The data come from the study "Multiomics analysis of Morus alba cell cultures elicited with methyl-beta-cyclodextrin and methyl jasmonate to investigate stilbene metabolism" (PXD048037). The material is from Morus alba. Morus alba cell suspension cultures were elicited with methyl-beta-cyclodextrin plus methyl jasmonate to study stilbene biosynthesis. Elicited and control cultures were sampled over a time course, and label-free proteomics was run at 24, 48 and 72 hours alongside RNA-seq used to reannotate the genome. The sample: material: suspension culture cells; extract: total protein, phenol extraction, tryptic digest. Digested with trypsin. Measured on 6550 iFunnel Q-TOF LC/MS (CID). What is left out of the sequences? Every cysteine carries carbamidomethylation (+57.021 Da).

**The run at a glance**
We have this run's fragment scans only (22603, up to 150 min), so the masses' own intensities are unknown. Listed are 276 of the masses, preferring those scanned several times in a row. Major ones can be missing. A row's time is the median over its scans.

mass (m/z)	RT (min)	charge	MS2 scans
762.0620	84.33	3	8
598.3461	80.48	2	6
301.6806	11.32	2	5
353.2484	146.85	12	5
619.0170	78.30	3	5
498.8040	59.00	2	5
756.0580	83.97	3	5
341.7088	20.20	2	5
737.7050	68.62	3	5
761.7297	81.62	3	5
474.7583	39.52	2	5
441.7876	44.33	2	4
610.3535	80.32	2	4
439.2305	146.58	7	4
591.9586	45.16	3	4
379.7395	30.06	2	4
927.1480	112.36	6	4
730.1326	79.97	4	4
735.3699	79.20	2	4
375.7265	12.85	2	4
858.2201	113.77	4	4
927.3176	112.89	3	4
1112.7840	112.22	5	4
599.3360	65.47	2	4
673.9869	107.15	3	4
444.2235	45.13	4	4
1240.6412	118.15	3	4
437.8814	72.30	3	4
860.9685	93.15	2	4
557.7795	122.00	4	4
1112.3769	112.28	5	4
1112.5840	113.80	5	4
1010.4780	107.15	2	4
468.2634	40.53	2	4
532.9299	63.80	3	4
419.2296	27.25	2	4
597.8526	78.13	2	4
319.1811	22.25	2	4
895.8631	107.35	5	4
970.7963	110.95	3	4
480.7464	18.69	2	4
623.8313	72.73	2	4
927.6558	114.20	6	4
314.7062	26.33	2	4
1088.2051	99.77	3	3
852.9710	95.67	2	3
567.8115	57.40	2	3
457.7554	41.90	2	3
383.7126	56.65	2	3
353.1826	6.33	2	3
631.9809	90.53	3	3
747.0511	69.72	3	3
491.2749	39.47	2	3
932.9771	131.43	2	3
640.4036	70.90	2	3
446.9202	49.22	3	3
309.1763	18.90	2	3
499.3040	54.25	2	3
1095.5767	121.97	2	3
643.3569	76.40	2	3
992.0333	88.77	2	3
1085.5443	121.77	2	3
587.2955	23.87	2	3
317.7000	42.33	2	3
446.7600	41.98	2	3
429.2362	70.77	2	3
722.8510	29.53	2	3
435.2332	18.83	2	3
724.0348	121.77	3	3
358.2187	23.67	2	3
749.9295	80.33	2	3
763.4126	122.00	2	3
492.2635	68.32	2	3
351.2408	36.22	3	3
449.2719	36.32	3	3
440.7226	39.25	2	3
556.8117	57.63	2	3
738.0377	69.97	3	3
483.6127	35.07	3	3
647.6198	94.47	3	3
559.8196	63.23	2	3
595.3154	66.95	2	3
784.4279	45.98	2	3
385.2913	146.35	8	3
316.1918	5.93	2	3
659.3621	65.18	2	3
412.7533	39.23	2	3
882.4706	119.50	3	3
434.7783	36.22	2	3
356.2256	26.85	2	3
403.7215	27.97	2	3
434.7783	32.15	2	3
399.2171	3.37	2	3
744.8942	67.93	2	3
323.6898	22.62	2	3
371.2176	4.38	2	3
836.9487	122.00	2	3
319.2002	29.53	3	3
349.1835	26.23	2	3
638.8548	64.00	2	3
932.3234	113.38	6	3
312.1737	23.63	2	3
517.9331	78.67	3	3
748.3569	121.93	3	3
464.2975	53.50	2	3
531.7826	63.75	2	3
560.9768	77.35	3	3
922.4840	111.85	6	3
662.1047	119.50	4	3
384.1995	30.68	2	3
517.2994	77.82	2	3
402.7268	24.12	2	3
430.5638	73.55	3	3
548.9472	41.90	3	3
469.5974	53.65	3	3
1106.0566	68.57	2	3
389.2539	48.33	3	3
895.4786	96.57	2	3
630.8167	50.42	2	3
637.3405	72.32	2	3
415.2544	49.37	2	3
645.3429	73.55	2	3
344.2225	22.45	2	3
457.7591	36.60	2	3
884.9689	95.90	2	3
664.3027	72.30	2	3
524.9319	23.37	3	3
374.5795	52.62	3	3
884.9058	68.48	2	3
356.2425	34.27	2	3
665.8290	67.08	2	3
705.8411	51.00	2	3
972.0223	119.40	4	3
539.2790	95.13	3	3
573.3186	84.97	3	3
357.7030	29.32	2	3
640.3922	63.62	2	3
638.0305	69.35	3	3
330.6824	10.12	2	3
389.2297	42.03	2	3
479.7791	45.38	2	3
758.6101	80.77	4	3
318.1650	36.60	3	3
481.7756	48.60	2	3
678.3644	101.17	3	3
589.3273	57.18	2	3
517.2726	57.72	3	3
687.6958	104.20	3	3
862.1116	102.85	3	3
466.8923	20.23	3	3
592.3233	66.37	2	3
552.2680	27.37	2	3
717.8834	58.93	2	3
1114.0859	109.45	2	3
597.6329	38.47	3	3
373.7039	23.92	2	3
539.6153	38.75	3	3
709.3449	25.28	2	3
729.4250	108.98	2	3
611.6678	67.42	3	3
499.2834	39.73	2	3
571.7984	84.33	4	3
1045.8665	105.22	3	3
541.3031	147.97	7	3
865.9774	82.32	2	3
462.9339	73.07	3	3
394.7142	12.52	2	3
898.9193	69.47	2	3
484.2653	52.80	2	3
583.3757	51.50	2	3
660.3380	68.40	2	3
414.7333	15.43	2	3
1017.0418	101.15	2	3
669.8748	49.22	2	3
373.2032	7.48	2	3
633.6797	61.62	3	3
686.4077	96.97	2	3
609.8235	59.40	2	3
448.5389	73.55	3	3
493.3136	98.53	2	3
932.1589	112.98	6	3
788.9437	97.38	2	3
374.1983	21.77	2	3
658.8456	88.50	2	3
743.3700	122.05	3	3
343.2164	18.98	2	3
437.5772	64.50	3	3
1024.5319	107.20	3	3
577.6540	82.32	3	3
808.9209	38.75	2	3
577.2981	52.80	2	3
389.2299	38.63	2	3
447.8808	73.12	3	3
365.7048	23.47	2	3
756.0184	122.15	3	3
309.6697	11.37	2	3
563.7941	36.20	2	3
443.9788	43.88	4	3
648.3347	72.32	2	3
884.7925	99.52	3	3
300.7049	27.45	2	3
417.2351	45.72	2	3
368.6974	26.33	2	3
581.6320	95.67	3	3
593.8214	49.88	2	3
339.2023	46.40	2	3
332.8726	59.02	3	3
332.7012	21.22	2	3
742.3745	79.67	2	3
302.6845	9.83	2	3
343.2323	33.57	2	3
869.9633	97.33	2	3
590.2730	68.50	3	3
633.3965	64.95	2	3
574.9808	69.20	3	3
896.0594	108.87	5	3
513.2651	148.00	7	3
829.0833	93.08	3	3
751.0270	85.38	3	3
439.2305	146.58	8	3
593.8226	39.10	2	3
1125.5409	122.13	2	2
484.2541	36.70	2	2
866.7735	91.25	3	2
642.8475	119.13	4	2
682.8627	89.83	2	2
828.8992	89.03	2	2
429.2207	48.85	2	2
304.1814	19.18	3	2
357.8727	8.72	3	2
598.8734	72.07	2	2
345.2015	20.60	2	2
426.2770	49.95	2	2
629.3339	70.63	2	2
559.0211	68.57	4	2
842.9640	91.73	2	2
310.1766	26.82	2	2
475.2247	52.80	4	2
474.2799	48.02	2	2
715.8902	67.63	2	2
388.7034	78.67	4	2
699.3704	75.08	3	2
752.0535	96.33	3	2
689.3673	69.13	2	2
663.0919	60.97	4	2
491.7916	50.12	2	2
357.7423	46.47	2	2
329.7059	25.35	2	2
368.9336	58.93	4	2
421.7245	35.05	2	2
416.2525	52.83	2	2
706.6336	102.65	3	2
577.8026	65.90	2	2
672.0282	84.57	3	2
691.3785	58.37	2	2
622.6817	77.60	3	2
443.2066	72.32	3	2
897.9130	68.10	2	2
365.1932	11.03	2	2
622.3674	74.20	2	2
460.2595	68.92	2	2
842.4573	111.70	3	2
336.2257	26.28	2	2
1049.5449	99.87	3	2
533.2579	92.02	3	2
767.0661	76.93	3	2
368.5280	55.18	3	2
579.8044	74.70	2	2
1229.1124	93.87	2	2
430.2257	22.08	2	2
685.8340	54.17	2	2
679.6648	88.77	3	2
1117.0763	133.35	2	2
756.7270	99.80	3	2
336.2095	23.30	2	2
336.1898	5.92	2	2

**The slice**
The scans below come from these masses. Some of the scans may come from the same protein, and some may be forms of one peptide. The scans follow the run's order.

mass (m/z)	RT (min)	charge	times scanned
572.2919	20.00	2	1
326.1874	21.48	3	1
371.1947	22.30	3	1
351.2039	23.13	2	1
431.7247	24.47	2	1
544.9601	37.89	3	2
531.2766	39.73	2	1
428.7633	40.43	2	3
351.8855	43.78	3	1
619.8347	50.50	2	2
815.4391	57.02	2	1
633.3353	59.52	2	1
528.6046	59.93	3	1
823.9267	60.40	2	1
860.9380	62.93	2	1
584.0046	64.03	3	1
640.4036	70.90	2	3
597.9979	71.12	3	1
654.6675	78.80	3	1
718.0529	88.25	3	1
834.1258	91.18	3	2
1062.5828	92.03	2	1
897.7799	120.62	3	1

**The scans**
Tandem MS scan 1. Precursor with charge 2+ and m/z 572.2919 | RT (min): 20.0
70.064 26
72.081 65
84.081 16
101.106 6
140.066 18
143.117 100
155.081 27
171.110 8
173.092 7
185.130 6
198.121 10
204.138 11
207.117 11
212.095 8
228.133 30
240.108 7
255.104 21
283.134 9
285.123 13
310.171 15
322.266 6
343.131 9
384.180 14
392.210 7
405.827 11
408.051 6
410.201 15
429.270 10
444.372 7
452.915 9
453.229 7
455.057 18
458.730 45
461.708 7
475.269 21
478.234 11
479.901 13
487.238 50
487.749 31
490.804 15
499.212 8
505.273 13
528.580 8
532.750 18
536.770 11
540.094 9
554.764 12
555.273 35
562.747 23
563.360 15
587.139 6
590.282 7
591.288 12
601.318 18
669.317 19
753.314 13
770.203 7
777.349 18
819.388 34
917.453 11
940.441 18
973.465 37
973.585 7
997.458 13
Fragment matches:
- y2, 204.138
- y4, 475.269
- y5, 590.282
- y8, 819.388
- y8++, 410.201
- y9++, 458.730
- y10, 973.465
- y10++, 487.238
- y11++, 536.770
- b2, 171.110
- b3, 228.133
- b8, 669.317
- b10, 940.441
- b11, 997.458
- y10-H2O++, 478.234
- a2, 143.117
- internal-GP, 155.081
- internal-AT, 173.092
- imm P, 70.064
- imm V, 72.081
- imm K-NH3, 84.081
- imm K, 101.106
Top hit: AVGPGATDRDGK, 0.99
Source protein: Protein groES (L484_013551, W9R2W1, Morus notabilis)

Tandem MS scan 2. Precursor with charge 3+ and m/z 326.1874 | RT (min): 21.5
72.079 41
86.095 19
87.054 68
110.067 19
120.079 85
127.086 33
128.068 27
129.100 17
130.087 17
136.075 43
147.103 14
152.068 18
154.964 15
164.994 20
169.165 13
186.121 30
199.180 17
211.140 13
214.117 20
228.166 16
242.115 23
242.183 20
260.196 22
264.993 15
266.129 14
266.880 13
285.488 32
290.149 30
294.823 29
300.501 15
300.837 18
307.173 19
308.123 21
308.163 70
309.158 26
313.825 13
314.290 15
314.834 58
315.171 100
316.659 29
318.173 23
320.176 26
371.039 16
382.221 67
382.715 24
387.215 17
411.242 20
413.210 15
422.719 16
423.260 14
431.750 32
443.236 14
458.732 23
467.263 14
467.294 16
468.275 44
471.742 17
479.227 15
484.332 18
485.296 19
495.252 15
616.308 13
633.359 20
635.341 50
Fragment matches:
- y2, 260.196
- y3, 423.260
- y5, 635.341
- y5++, 318.173
- y6++, 382.221
- y7++, 431.750
- b2, 214.117
- y1-NH3, 130.087
- a1, 87.054
- a2, 186.121
- imm V, 72.079
- imm L/I, 86.095
- imm Y, 136.075
Top hit: NVKPDYLK, 0.99
Source protein: Superoxide dismutase (L484_010676, W9RZP5, Morus notabilis)

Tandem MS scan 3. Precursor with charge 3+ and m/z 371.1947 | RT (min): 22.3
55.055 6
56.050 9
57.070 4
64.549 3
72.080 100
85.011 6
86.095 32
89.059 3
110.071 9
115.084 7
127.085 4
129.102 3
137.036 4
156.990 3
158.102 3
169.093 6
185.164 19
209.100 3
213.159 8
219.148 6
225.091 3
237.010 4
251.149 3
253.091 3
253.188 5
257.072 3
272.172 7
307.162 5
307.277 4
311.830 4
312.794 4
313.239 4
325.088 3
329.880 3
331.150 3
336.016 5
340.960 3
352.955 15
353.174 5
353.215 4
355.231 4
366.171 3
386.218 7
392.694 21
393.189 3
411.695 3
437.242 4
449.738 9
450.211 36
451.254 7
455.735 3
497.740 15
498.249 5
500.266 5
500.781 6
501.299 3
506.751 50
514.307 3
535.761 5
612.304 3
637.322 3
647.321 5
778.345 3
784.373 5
Fragment matches:
- y2, 272.172
- y3, 386.218
- y4, 500.266
- y5, 647.321
- y6, 784.373
- y6++, 392.694
- y7++, 450.211
- y8++, 506.751
- b2, 213.159
- b5, 612.304
- y8-H2O++, 497.740
- b7-H2O++, 411.695
- a2, 185.164
- internal-DH, 253.091
- imm V, 72.080
- imm L/I, 86.095
- imm H, 110.071
Top hit: VIDHFNNPR, 0.99
Source protein: Iron-sulfur cluster assembly protein (L484_015026, W9RQC1, Morus notabilis)

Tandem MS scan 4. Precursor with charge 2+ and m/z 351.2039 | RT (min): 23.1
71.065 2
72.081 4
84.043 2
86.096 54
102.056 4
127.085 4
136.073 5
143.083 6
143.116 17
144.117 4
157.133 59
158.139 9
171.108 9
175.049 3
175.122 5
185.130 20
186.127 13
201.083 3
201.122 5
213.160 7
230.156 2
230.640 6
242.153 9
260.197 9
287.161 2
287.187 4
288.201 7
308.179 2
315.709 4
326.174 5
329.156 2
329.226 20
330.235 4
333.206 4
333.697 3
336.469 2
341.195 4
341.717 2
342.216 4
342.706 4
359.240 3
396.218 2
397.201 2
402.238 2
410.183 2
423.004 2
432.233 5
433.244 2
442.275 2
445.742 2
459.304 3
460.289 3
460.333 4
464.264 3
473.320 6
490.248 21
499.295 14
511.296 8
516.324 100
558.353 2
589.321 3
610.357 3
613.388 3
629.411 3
Fragment matches: nothing assigned
Top hit: unassigned

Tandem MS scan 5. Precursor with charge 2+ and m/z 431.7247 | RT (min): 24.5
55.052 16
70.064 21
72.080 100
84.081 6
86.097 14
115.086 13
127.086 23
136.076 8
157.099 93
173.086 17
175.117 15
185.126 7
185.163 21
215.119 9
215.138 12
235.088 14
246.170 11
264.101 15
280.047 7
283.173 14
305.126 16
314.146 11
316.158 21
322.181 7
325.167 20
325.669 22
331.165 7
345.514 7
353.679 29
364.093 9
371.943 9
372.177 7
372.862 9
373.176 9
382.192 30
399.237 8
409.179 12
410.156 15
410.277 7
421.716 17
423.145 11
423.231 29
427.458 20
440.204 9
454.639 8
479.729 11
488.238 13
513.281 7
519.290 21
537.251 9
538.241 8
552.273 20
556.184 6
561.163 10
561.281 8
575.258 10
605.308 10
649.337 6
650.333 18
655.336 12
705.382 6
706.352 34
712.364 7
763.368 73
Fragment matches:
- y1, 175.117
- y2, 322.181
- y3, 423.231
- y4, 552.273
- y5, 649.337
- y5++, 325.167
- y6, 706.352
- y6++, 353.679
- y7, 763.368
- y7++, 382.192
- b2, 157.099
- b5, 440.204
- y5-H2O++, 316.158
- y7-H2O++, 373.176
- imm P, 70.064
- imm V, 72.080
Top hit: VGGPETFR, 0.99
Source protein: glutaminase (L484_007670, W9RH61, Morus notabilis)

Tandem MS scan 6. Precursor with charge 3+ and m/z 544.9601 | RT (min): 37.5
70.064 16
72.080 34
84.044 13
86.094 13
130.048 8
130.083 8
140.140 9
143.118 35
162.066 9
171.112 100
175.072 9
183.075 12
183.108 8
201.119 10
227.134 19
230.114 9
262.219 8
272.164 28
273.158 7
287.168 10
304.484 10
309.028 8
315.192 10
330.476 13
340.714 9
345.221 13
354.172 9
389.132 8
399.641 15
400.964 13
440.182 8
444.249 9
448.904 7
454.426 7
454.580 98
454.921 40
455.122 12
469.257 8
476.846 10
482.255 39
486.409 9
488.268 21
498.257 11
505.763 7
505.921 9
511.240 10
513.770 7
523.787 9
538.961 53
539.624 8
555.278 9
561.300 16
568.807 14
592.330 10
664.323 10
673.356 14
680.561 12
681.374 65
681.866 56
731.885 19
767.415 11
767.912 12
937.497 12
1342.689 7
Fragment matches:
- y3, 345.221
- y6++, 340.714
- y8++, 469.257
- y10++, 568.807
- y12++, 681.374
- y12+++, 454.580
- y13++, 731.885
- y14++, 767.415
- b2, 171.112
- b3, 272.164
- b13-NH3, 1342.689
- a2, 143.118
- precursor-H2O+++, 538.961
- imm P, 70.064
- imm V, 72.080
- imm E-H2O, 84.044
- y14++ isotope, 767.912
Top hit: VATPQQAQEVHVAVR, 0.90
Source protein: Triosephosphate isomerase (L484_024951, W9R6S4, Morus notabilis)

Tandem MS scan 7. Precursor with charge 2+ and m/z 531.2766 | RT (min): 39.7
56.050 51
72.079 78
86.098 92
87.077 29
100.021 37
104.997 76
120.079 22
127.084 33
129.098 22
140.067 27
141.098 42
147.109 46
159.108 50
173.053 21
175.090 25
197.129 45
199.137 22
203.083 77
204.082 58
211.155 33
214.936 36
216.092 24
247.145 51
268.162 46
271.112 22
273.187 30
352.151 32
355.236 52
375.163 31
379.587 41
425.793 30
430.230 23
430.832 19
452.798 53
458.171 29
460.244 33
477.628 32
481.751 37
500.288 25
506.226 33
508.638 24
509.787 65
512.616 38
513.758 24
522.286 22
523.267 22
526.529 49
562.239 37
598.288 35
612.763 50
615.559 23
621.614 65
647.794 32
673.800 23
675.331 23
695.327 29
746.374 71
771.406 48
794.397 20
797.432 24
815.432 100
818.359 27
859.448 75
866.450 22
Fragment matches:
- y6, 562.239
- y7, 675.331
- y8, 746.374
- y9, 859.448
- y9++, 430.230
- b2, 203.083
- b5, 500.288
- a2, 175.090
- imm L/I, 86.098
Top hit: AMIALGGGDEK, 0.90
Source protein: EF-hand domain-containing protein (L484_009269, W9S3W8, Morus notabilis)

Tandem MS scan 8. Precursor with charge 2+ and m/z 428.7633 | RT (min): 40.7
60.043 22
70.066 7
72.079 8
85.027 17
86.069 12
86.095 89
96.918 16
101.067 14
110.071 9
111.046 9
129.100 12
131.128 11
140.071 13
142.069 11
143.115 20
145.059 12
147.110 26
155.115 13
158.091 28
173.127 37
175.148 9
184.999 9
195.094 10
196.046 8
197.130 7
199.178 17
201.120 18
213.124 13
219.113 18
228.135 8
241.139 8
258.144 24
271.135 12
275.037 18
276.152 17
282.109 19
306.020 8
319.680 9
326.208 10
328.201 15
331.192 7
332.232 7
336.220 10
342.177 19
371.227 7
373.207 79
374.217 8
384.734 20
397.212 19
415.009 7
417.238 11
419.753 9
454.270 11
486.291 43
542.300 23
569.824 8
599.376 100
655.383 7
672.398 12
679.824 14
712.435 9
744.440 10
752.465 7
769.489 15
Fragment matches:
- y1, 147.110
- y2, 276.152
- y3, 373.207
- y4, 486.291
- y5, 599.376
- y7, 769.489
- b2, 145.059
- b3, 258.144
- b4, 371.227
- y1-H2O, 129.100
- y7-NH3, 752.465
- a1, 60.043
- precursor-H2O++, 419.753
- imm P, 70.066
- imm L/I, 86.095
Top hit: SGIILPEK, 0.99
Source protein: Protein groES (L484_013551, W9R2W1, Morus notabilis)

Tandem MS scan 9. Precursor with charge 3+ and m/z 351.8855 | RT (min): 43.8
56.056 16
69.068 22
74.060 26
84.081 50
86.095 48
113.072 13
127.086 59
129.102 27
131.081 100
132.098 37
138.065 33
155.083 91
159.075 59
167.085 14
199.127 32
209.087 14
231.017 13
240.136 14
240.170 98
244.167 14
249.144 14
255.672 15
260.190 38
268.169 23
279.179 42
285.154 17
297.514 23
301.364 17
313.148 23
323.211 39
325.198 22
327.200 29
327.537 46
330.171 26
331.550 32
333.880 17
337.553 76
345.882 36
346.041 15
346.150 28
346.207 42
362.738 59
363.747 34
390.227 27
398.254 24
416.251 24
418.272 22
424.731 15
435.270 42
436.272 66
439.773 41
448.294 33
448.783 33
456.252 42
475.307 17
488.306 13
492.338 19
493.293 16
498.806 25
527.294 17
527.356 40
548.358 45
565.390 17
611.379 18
Fragment matches:
- y1++, 74.060
- y2, 260.190
- y3++, 199.127
- y4++, 255.672
- y5, 611.379
- y6++, 362.738
- y7++, 448.294
- y8++, 498.806
- b2, 159.075
- b3, 330.171
- y1-H2O, 129.102
- y7-NH3++, 439.773
- b3-NH3, 313.148
- a2, 131.081
- precursor-H2O+++, 345.882
- precursor-NH3+++, 346.207
- imm K-NH3, 84.081
- imm L/I, 86.095
Top hit: GTK[Carbamyl]ITLHLK, 0.90
Source protein: Heat shock cognate protein 80 (L484_020213, W9RXY8, Morus notabilis)

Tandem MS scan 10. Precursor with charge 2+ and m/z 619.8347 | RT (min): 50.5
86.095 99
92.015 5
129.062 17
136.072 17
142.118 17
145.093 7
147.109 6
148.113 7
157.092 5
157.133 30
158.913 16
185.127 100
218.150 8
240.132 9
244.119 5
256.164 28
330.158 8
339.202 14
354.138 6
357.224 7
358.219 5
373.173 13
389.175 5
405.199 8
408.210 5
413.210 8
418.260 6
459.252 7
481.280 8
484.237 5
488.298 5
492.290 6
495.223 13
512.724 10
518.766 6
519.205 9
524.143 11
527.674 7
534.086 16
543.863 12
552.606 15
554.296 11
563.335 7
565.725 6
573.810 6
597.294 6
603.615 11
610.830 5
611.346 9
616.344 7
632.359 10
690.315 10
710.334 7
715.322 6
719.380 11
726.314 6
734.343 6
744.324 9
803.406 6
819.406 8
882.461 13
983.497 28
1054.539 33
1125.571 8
Fragment matches:
- y2, 218.150
- y4, 418.260
- y6, 632.359
- y7, 719.380
- y8, 882.461
- y9, 983.497
- y10, 1054.539
- y11, 1125.571
- b2, 185.127
- b3, 256.164
- y10-H2O++, 518.766
- b4-H2O, 339.202
- a2, 157.133
- precursor-H2O++, 610.830
- imm L/I, 86.095
Top hit: IAATYSDVLSAK, 0.99
Source protein: Leucine aminopeptidase 3 (L484_002874, W9RX96, Morus notabilis)

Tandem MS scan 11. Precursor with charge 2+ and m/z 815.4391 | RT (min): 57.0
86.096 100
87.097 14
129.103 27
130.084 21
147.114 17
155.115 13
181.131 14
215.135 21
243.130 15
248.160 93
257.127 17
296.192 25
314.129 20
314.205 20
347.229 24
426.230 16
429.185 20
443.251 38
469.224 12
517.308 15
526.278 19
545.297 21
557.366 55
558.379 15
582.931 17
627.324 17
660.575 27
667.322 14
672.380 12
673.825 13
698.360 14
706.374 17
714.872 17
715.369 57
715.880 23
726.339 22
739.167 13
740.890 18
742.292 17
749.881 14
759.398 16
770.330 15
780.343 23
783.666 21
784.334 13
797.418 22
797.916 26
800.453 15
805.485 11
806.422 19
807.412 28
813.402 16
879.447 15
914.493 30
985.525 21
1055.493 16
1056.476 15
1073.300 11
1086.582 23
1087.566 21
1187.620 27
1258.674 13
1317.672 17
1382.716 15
Fragment matches:
- y1, 147.114
- y2, 248.160
- y3, 347.229
- y5, 557.366
- y6, 672.380
- y7, 800.453
- y8, 914.493
- y9, 985.525
- y10, 1086.582
- y11, 1187.620
- y13++, 715.369
- b3, 314.205
- b4, 443.251
- b13, 1382.716
- y1-H2O, 129.103
- y1-NH3, 130.084
- y13-H2O++, 706.374
- y14-H2O++, 749.881
- b3-H2O, 296.192
- b5-H2O, 526.278
- b6-H2O, 627.324
- b7-H2O, 698.360
- b8-NH3, 813.402
- b10-H2O, 1055.493
- b10-NH3, 1056.476
- precursor-H2O++, 806.422
- imm L/I, 86.096
Top hit: LSIETTANQDPLVTK, 0.99
Source protein: Superoxide dismutase (L484_010676, W9RZP5, Morus notabilis)

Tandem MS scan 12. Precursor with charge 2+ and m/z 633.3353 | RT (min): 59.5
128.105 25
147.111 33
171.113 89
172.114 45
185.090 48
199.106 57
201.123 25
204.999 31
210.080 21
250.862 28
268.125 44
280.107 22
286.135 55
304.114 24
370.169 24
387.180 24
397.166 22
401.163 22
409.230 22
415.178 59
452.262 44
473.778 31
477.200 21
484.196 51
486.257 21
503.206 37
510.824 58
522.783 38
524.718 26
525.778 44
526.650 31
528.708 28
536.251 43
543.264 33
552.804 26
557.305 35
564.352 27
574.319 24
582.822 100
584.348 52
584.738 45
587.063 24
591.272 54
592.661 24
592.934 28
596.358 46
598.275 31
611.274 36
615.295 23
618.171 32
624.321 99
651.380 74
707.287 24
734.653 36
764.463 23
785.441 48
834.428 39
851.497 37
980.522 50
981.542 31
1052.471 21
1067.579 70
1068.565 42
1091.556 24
Fragment matches:
- y4, 564.352
- y5, 651.380
- y6, 764.463
- y7, 851.497
- y8, 980.522
- y9, 1067.579
- y10++, 582.822
- b2, 199.106
- b3, 286.135
- b4, 415.178
- b6, 615.295
- b10, 1091.556
- y9-NH3++, 525.778
- b3-H2O, 268.125
- b4-H2O, 397.166
- b5-H2O, 484.196
- a2, 171.113
- precursor-H2O++, 624.321
- internal-SES, 304.114
- internal-PSES, 401.163
Top hit: TPSESISILYR, 0.90
Source protein: 26S proteasome non-ATPase regulatory subunit 11 (L484_020511, W9SB87, Morus notabilis)

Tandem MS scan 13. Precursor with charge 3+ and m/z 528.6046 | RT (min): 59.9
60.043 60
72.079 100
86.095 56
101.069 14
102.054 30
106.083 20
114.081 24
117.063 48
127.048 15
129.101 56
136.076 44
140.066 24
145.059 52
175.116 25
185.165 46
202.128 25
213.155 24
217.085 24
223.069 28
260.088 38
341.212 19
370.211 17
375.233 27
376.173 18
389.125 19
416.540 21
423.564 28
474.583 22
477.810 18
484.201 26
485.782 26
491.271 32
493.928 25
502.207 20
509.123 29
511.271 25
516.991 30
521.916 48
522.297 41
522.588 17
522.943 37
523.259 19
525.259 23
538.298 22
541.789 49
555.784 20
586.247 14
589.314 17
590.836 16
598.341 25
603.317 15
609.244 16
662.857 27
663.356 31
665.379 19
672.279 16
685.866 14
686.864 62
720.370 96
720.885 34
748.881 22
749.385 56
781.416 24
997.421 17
Fragment matches:
- y1, 175.116
- y3, 375.233
- y4, 538.298
- y6, 781.416
- y8++, 491.271
- y9++, 541.789
- y10++, 598.341
- y11++, 662.857
- y12++, 720.370
- y13++, 748.881
- b2, 145.059
- b3, 260.088
- b4, 389.125
- b5, 502.207
- b2-H2O, 127.048
- b5-H2O, 484.201
- b7-H2O, 672.279
- imm S, 60.043
- imm V, 72.079
- imm L/I, 86.095
- imm E, 102.054
- imm Y, 136.076
- y11++ isotope, 663.356
Top hit: SGDELTSLKDYVTR, 0.99
Source protein: Heat shock cognate protein 80 (L484_020213, W9RXY8, Morus notabilis)

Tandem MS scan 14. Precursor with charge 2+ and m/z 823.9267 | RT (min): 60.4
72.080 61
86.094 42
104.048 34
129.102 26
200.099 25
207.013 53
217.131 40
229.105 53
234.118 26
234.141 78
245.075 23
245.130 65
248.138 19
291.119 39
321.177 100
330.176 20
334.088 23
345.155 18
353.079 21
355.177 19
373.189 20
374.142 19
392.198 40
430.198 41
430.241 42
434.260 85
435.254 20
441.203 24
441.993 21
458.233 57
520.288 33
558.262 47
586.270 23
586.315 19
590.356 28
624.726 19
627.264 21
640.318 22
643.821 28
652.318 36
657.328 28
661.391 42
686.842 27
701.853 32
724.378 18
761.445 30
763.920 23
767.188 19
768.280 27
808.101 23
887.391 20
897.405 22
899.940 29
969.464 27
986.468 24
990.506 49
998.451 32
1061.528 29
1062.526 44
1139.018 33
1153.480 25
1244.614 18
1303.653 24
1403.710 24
Fragment matches:
- y2, 234.141
- y3, 321.177
- y4, 434.260
- y6, 590.356
- y7, 661.391
- y10, 990.506
- y11, 1061.528
- y13, 1303.653
- y13++, 652.318
- y14++, 701.853
- b2, 245.130
- b6, 657.328
- b8, 887.391
- b9, 986.468
- y1-H2O, 129.102
- y13-NH3++, 643.821
- b6-NH3, 640.318
- internal-MVN, 345.155
- imm V, 72.080
- imm L/I, 86.094
Top hit: IMVNQADDVAGVISSK, 0.99
Source protein: 26S proteasome non-ATPase regulatory subunit 11 (L484_020511, W9SB87, Morus notabilis)

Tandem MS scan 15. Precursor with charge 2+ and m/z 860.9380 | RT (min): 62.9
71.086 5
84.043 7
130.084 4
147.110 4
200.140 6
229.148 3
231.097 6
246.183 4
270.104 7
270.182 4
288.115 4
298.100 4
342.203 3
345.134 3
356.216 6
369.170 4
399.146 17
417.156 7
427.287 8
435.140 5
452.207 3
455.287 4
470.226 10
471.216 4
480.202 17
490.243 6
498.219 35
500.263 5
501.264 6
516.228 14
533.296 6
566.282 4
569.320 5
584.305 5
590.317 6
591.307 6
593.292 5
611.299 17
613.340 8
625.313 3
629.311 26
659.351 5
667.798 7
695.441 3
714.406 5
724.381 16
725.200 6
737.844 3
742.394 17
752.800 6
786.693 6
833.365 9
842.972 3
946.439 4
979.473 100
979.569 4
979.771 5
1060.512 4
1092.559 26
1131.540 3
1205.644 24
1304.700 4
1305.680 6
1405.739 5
Fragment matches:
- y1, 147.110
- y2, 246.183
- y5, 533.296
- y6, 590.317
- y9, 979.473
- y9++, 490.243
- y10, 1092.559
- y11, 1205.644
- y12, 1304.700
- y13, 1405.739
- b4, 417.156
- b5, 516.228
- b6, 629.311
- b7, 742.394
- b10, 1131.540
- y1-NH3, 130.084
- b3-H2O, 298.100
- b4-H2O, 399.146
- b5-H2O, 498.219
- b6-H2O, 611.299
- b7-H2O, 724.381
- a3, 288.115
- a7, 714.406
- internal-ET, 231.097
- imm E-H2O, 84.043
Top hit: EGETVLLPEYGGTEVK, 0.99
Source protein: Protein groES (L484_013551, W9R2W1, Morus notabilis)

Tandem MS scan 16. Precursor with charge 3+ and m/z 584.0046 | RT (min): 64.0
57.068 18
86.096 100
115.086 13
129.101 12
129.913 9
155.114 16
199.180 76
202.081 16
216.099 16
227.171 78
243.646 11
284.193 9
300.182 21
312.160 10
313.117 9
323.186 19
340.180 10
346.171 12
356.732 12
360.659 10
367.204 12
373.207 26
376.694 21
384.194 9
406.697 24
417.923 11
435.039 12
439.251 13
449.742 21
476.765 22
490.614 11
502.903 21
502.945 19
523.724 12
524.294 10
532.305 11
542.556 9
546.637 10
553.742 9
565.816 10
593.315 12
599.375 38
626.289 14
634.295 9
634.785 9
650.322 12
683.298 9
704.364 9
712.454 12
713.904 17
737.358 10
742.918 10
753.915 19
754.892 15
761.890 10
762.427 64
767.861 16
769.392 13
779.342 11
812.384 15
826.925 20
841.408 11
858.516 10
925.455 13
Fragment matches:
- y3, 373.207
- y4++, 243.646
- y5, 599.375
- y6, 712.454
- y6++, 356.732
- y13++, 713.904
- y14++, 762.427
- b2, 227.171
- y1-H2O, 129.101
- y14-NH3++, 753.915
- b8-NH3++, 439.251
- a2, 199.180
- internal-NS, 202.081
- internal-TN, 216.099
- imm L/I, 86.096
Top hit: ILPPSK[Carbamyl]TNSGIILPEK, 0.30
Source protein: Protein groES (L484_013551, W9R2W1, Morus notabilis), if the peptide is right

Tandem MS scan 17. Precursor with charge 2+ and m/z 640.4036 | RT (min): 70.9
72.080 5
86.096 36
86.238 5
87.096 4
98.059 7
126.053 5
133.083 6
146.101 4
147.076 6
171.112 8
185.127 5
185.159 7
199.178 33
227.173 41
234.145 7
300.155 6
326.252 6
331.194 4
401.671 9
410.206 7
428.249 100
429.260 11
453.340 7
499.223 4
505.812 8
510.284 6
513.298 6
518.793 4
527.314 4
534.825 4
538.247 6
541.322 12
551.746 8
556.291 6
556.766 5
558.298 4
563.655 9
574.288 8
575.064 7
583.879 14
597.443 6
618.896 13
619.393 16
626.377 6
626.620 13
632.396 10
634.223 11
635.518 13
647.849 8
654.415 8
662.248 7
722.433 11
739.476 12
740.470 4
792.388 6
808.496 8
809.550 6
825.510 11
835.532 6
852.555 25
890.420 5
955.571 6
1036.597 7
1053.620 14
Fragment matches:
- y2, 234.145
- y3, 331.194
- y4, 428.249
- y5, 541.322
- y6, 654.415
- y7, 825.510
- y9, 1053.620
- y9++, 527.314
- b2, 227.173
- b5, 626.377
- b6, 739.476
- b7, 852.555
- y7-NH3, 808.496
- y9-NH3, 1036.597
- y9-NH3++, 518.793
- b6-NH3, 722.433
- b7-NH3, 835.532
- a2, 199.178
- internal-LVEK[Carbamyl], 513.298
- imm V, 72.080
- imm L/I, 86.096
Top hit: ILVEK[Carbamyl]ILPPSK, 0.90
Source protein: Protein groES (L484_013551, W9R2W1, Morus notabilis)

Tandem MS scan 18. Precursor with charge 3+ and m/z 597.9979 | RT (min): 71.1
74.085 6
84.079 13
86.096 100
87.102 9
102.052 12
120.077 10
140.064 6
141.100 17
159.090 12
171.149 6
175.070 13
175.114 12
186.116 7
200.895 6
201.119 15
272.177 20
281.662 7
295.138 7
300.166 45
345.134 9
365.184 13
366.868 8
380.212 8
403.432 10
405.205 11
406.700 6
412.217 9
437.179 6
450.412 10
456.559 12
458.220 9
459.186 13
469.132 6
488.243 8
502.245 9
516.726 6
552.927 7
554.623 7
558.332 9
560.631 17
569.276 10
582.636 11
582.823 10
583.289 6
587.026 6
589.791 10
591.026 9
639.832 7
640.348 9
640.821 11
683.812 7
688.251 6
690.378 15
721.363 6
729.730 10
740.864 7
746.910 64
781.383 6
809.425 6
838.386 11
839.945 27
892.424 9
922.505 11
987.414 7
Fragment matches:
- y5, 558.332
- y7, 809.425
- y8, 922.505
- y10++, 582.823
- y11++, 639.832
- y12++, 690.378
- y13++, 746.910
- y14++, 839.945
- b2, 300.166
- a2, 272.177
- internal-NPTV, 412.217
- imm K-NH3, 84.079
- imm L/I, 86.096
- imm W, 159.090
Top hit: IWITNEIIHNPTVNK, 0.99
Source protein: 4-hydroxy-3-methylbut-2-enyl diphosphate reductase (A0A0M4K5E2, Morus alba)

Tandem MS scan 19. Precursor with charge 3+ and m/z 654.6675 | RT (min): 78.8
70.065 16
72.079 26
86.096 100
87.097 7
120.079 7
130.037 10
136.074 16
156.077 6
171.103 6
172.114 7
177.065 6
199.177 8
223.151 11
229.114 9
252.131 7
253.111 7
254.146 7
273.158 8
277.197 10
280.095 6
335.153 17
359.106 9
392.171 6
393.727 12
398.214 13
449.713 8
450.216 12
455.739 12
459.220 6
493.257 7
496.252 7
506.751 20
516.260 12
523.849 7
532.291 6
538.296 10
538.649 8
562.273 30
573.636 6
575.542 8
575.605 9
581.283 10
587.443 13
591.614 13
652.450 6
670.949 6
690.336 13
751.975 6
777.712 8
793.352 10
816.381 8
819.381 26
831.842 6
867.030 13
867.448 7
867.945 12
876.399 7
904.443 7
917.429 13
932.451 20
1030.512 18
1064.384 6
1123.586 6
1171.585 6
Fragment matches:
- y2, 335.153
- y4, 562.273
- y5, 690.336
- y6, 819.381
- y7, 932.451
- b5, 538.296
- b7, 816.381
- b8, 917.429
- b8++, 459.220
- b9, 1030.512
- y15-NH3++, 904.443
- b8-H2O++, 450.216
- b9-H2O++, 506.751
- a2, 223.151
- imm L/I, 86.096
- imm Y, 136.074
Top hit: HLSSLYDTLLEQNLCR, 0.99
Source protein: 26S proteasome non-ATPase regulatory subunit 11 (L484_020511, W9SB87, Morus notabilis)

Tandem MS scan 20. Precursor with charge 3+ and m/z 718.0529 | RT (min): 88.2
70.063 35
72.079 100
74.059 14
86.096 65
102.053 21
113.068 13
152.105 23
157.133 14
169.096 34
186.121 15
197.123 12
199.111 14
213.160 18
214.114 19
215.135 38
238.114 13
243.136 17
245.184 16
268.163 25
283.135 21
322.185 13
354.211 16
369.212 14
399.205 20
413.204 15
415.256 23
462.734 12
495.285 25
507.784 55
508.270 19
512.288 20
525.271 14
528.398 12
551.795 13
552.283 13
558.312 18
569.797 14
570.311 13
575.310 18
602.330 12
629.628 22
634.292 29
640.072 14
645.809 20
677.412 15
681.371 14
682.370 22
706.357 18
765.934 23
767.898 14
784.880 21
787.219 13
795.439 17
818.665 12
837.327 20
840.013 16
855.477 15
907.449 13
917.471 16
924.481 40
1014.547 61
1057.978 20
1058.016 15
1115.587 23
Fragment matches:
- y1++, 74.059
- y6, 634.292
- y10, 1014.547
- y10++, 507.784
- y11, 1115.587
- b2, 243.136
- b9, 924.481
- b5-H2O, 525.271
- b9-NH3, 907.449
- a1, 102.053
- a2, 215.135
- internal-TPAV, 369.212
- imm P, 70.063
- imm V, 72.079
- imm L/I, 86.096
Top hit: ELVNSPANVLTPAVLAEEASK, 0.90
Source protein: Leucine aminopeptidase 3 (L484_002874, W9RX96, Morus notabilis)

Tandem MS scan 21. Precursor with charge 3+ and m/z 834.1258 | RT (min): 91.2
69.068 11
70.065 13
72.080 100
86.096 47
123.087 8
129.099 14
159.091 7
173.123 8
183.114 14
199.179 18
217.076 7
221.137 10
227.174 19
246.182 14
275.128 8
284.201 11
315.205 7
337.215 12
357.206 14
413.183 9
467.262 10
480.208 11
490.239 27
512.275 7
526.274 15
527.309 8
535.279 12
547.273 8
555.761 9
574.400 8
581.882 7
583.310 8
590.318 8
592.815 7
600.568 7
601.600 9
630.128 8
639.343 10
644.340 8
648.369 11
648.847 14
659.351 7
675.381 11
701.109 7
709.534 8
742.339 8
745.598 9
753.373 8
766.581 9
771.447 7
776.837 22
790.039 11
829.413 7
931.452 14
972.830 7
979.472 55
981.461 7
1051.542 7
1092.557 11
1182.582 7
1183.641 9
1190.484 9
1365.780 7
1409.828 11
Fragment matches:
- y2, 246.182
- y6, 590.318
- y7, 753.373
- y9, 979.472
- y9++, 490.239
- y10, 1092.557
- b2, 227.174
- b12++, 648.369
- y3-H2O, 357.206
- y12-NH3++, 644.340
- a2, 199.179
- imm P, 70.065
- imm V, 72.080
- imm L/I, 86.096
Top hit: LIPATLK[Carbamyl]EGETVLLPEYGGTEVK, 0.35
Source protein: Protein groES (L484_013551, W9R2W1, Morus notabilis), if the peptide is right

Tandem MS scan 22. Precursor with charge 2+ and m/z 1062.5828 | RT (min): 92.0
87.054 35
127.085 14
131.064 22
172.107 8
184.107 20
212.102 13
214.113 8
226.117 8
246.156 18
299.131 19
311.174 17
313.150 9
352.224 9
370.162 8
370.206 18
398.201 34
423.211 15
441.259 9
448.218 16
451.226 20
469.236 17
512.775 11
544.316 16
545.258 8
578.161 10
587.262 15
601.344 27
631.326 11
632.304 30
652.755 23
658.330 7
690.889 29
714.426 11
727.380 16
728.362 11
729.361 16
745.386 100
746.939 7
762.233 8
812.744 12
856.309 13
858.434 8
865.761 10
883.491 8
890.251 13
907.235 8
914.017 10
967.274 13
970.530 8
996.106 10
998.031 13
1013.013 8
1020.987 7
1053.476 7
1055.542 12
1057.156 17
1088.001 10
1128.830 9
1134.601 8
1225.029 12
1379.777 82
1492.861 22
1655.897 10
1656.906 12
Fragment matches: nothing assigned
Top hit: no peptide assigned

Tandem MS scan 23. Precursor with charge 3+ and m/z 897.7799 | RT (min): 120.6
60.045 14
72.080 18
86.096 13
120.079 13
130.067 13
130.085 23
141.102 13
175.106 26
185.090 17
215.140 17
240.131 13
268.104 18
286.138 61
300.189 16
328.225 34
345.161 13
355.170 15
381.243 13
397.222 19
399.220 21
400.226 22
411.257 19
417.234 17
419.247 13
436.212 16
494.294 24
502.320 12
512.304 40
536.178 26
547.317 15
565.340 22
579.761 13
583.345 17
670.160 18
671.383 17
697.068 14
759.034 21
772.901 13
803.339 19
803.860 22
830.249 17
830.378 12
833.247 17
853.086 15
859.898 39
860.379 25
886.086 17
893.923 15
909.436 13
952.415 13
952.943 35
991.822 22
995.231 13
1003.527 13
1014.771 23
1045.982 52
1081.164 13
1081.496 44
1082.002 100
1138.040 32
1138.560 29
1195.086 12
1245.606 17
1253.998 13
Fragment matches:
- y14++, 803.339
- y15++, 859.898
- y16++, 909.436
- y17++, 952.943
- y18++, 1045.982
- y19++, 1081.496
- y20++, 1138.040
- b4, 417.234
- b2-H2O, 185.090
- b3-H2O, 286.138
- b4-H2O, 399.220
- b5-H2O, 512.304
- b6-H2O, 583.345
- a2, 175.106
- internal-SVI, 300.189
- internal-TLL, 328.225
- imm S, 60.045
- imm V, 72.080
- imm L/I, 86.096
- imm F, 120.079
- y19++ isotope, 1082.002
Top hit: TTTLLAWSVIEFGDEMGSQIEHAR, 0.90
Source protein: Endoglucanase (L484_015352, W9RC29, Morus notabilis)

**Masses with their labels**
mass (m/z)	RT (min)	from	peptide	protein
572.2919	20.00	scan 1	AVGPGATDRDGK	Protein groES (W9R2W1)
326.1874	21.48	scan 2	NVKPDYLK	Superoxide dismutase (W9RZP5)
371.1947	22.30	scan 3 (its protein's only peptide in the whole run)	VIDHFNNPR	Iron-sulfur cluster assembly protein (W9RQC1) (rests on one peptide)
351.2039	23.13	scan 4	unassigned	-
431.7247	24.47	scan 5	VGGPETFR	glutaminase (W9RH61)
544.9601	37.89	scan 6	VATPQQAQEVHVAVR	Triosephosphate isomerase (W9R6S4)
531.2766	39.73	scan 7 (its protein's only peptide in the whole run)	AMIALGGGDEK	EF-hand domain-containing protein (W9S3W8) (rests on one peptide)
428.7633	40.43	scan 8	SGIILPEK	Protein groES (W9R2W1)
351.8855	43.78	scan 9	GTK[Carbamyl]ITLHLK	Heat shock cognate protein 80 (W9RXY8)
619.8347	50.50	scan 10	IAATYSDVLSAK	Leucine aminopeptidase 3 (W9RX96)
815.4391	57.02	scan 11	LSIETTANQDPLVTK	Superoxide dismutase (W9RZP5)
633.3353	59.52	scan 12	TPSESISILYR	26S proteasome non-ATPase regulatory subunit 11 (W9SB87)
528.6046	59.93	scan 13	SGDELTSLKDYVTR	Heat shock cognate protein 80 (W9RXY8)
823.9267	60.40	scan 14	IMVNQADDVAGVISSK	26S proteasome non-ATPase regulatory subunit 11 (W9SB87)
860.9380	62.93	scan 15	EGETVLLPEYGGTEVK	Protein groES (W9R2W1)
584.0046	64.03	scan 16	ILPPSK[Carbamyl]TNSGIILPEK (only a guess)	Protein groES (W9R2W1), if the peptide is right
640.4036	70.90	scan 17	ILVEK[Carbamyl]ILPPSK	Protein groES (W9R2W1)
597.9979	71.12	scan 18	IWITNEIIHNPTVNK	4-hydroxy-3-methylbut-2-enyl diphosphate reductase (A0A0M4K5E2)
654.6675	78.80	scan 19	HLSSLYDTLLEQNLCR	26S proteasome non-ATPase regulatory subunit 11 (W9SB87)
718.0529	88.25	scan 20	ELVNSPANVLTPAVLAEEASK	Leucine aminopeptidase 3 (W9RX96)
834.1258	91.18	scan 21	LIPATLK[Carbamyl]EGETVLLPEYGGTEVK (only a guess)	Protein groES (W9R2W1), if the peptide is right
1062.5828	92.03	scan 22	unassigned	-
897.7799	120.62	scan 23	TTTLLAWSVIEFGDEMGSQIEHAR	Endoglucanase (W9RC29)

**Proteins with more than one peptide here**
- Scans 1, 8, 15 and 17: 4 peptides of Protein groES (L484_013551, W9R2W1, Morus notabilis). These scans cover residues 12-22, 25-32, 43-54 and 62-77 of its 97 residues. Scans 16 and 21 may belong here too.
- Scans 2 and 11: 2 peptides of Superoxide dismutase (L484_010676, W9RZP5, Morus notabilis). These scans cover residues 168-182 and 211-218 of its 238 residues.
- Scans 9 and 13: 2 peptides of Heat shock cognate protein 80 (L484_020213, W9RXY8, Morus notabilis). These scans cover residues 171-179 and 441-454 of its 732 residues.
- Scans 10 and 20: 2 peptides of Leucine aminopeptidase 3 (L484_002874, W9RX96, Morus notabilis). These scans cover residues 267-299 of its 579 residues.
- Scans 12, 14 and 19: 3 peptides of 26S proteasome non-ATPase regulatory subunit 11 (L484_020511, W9SB87, Morus notabilis). These scans cover residues 23-33, 261-276 and 324-339 of its 425 residues.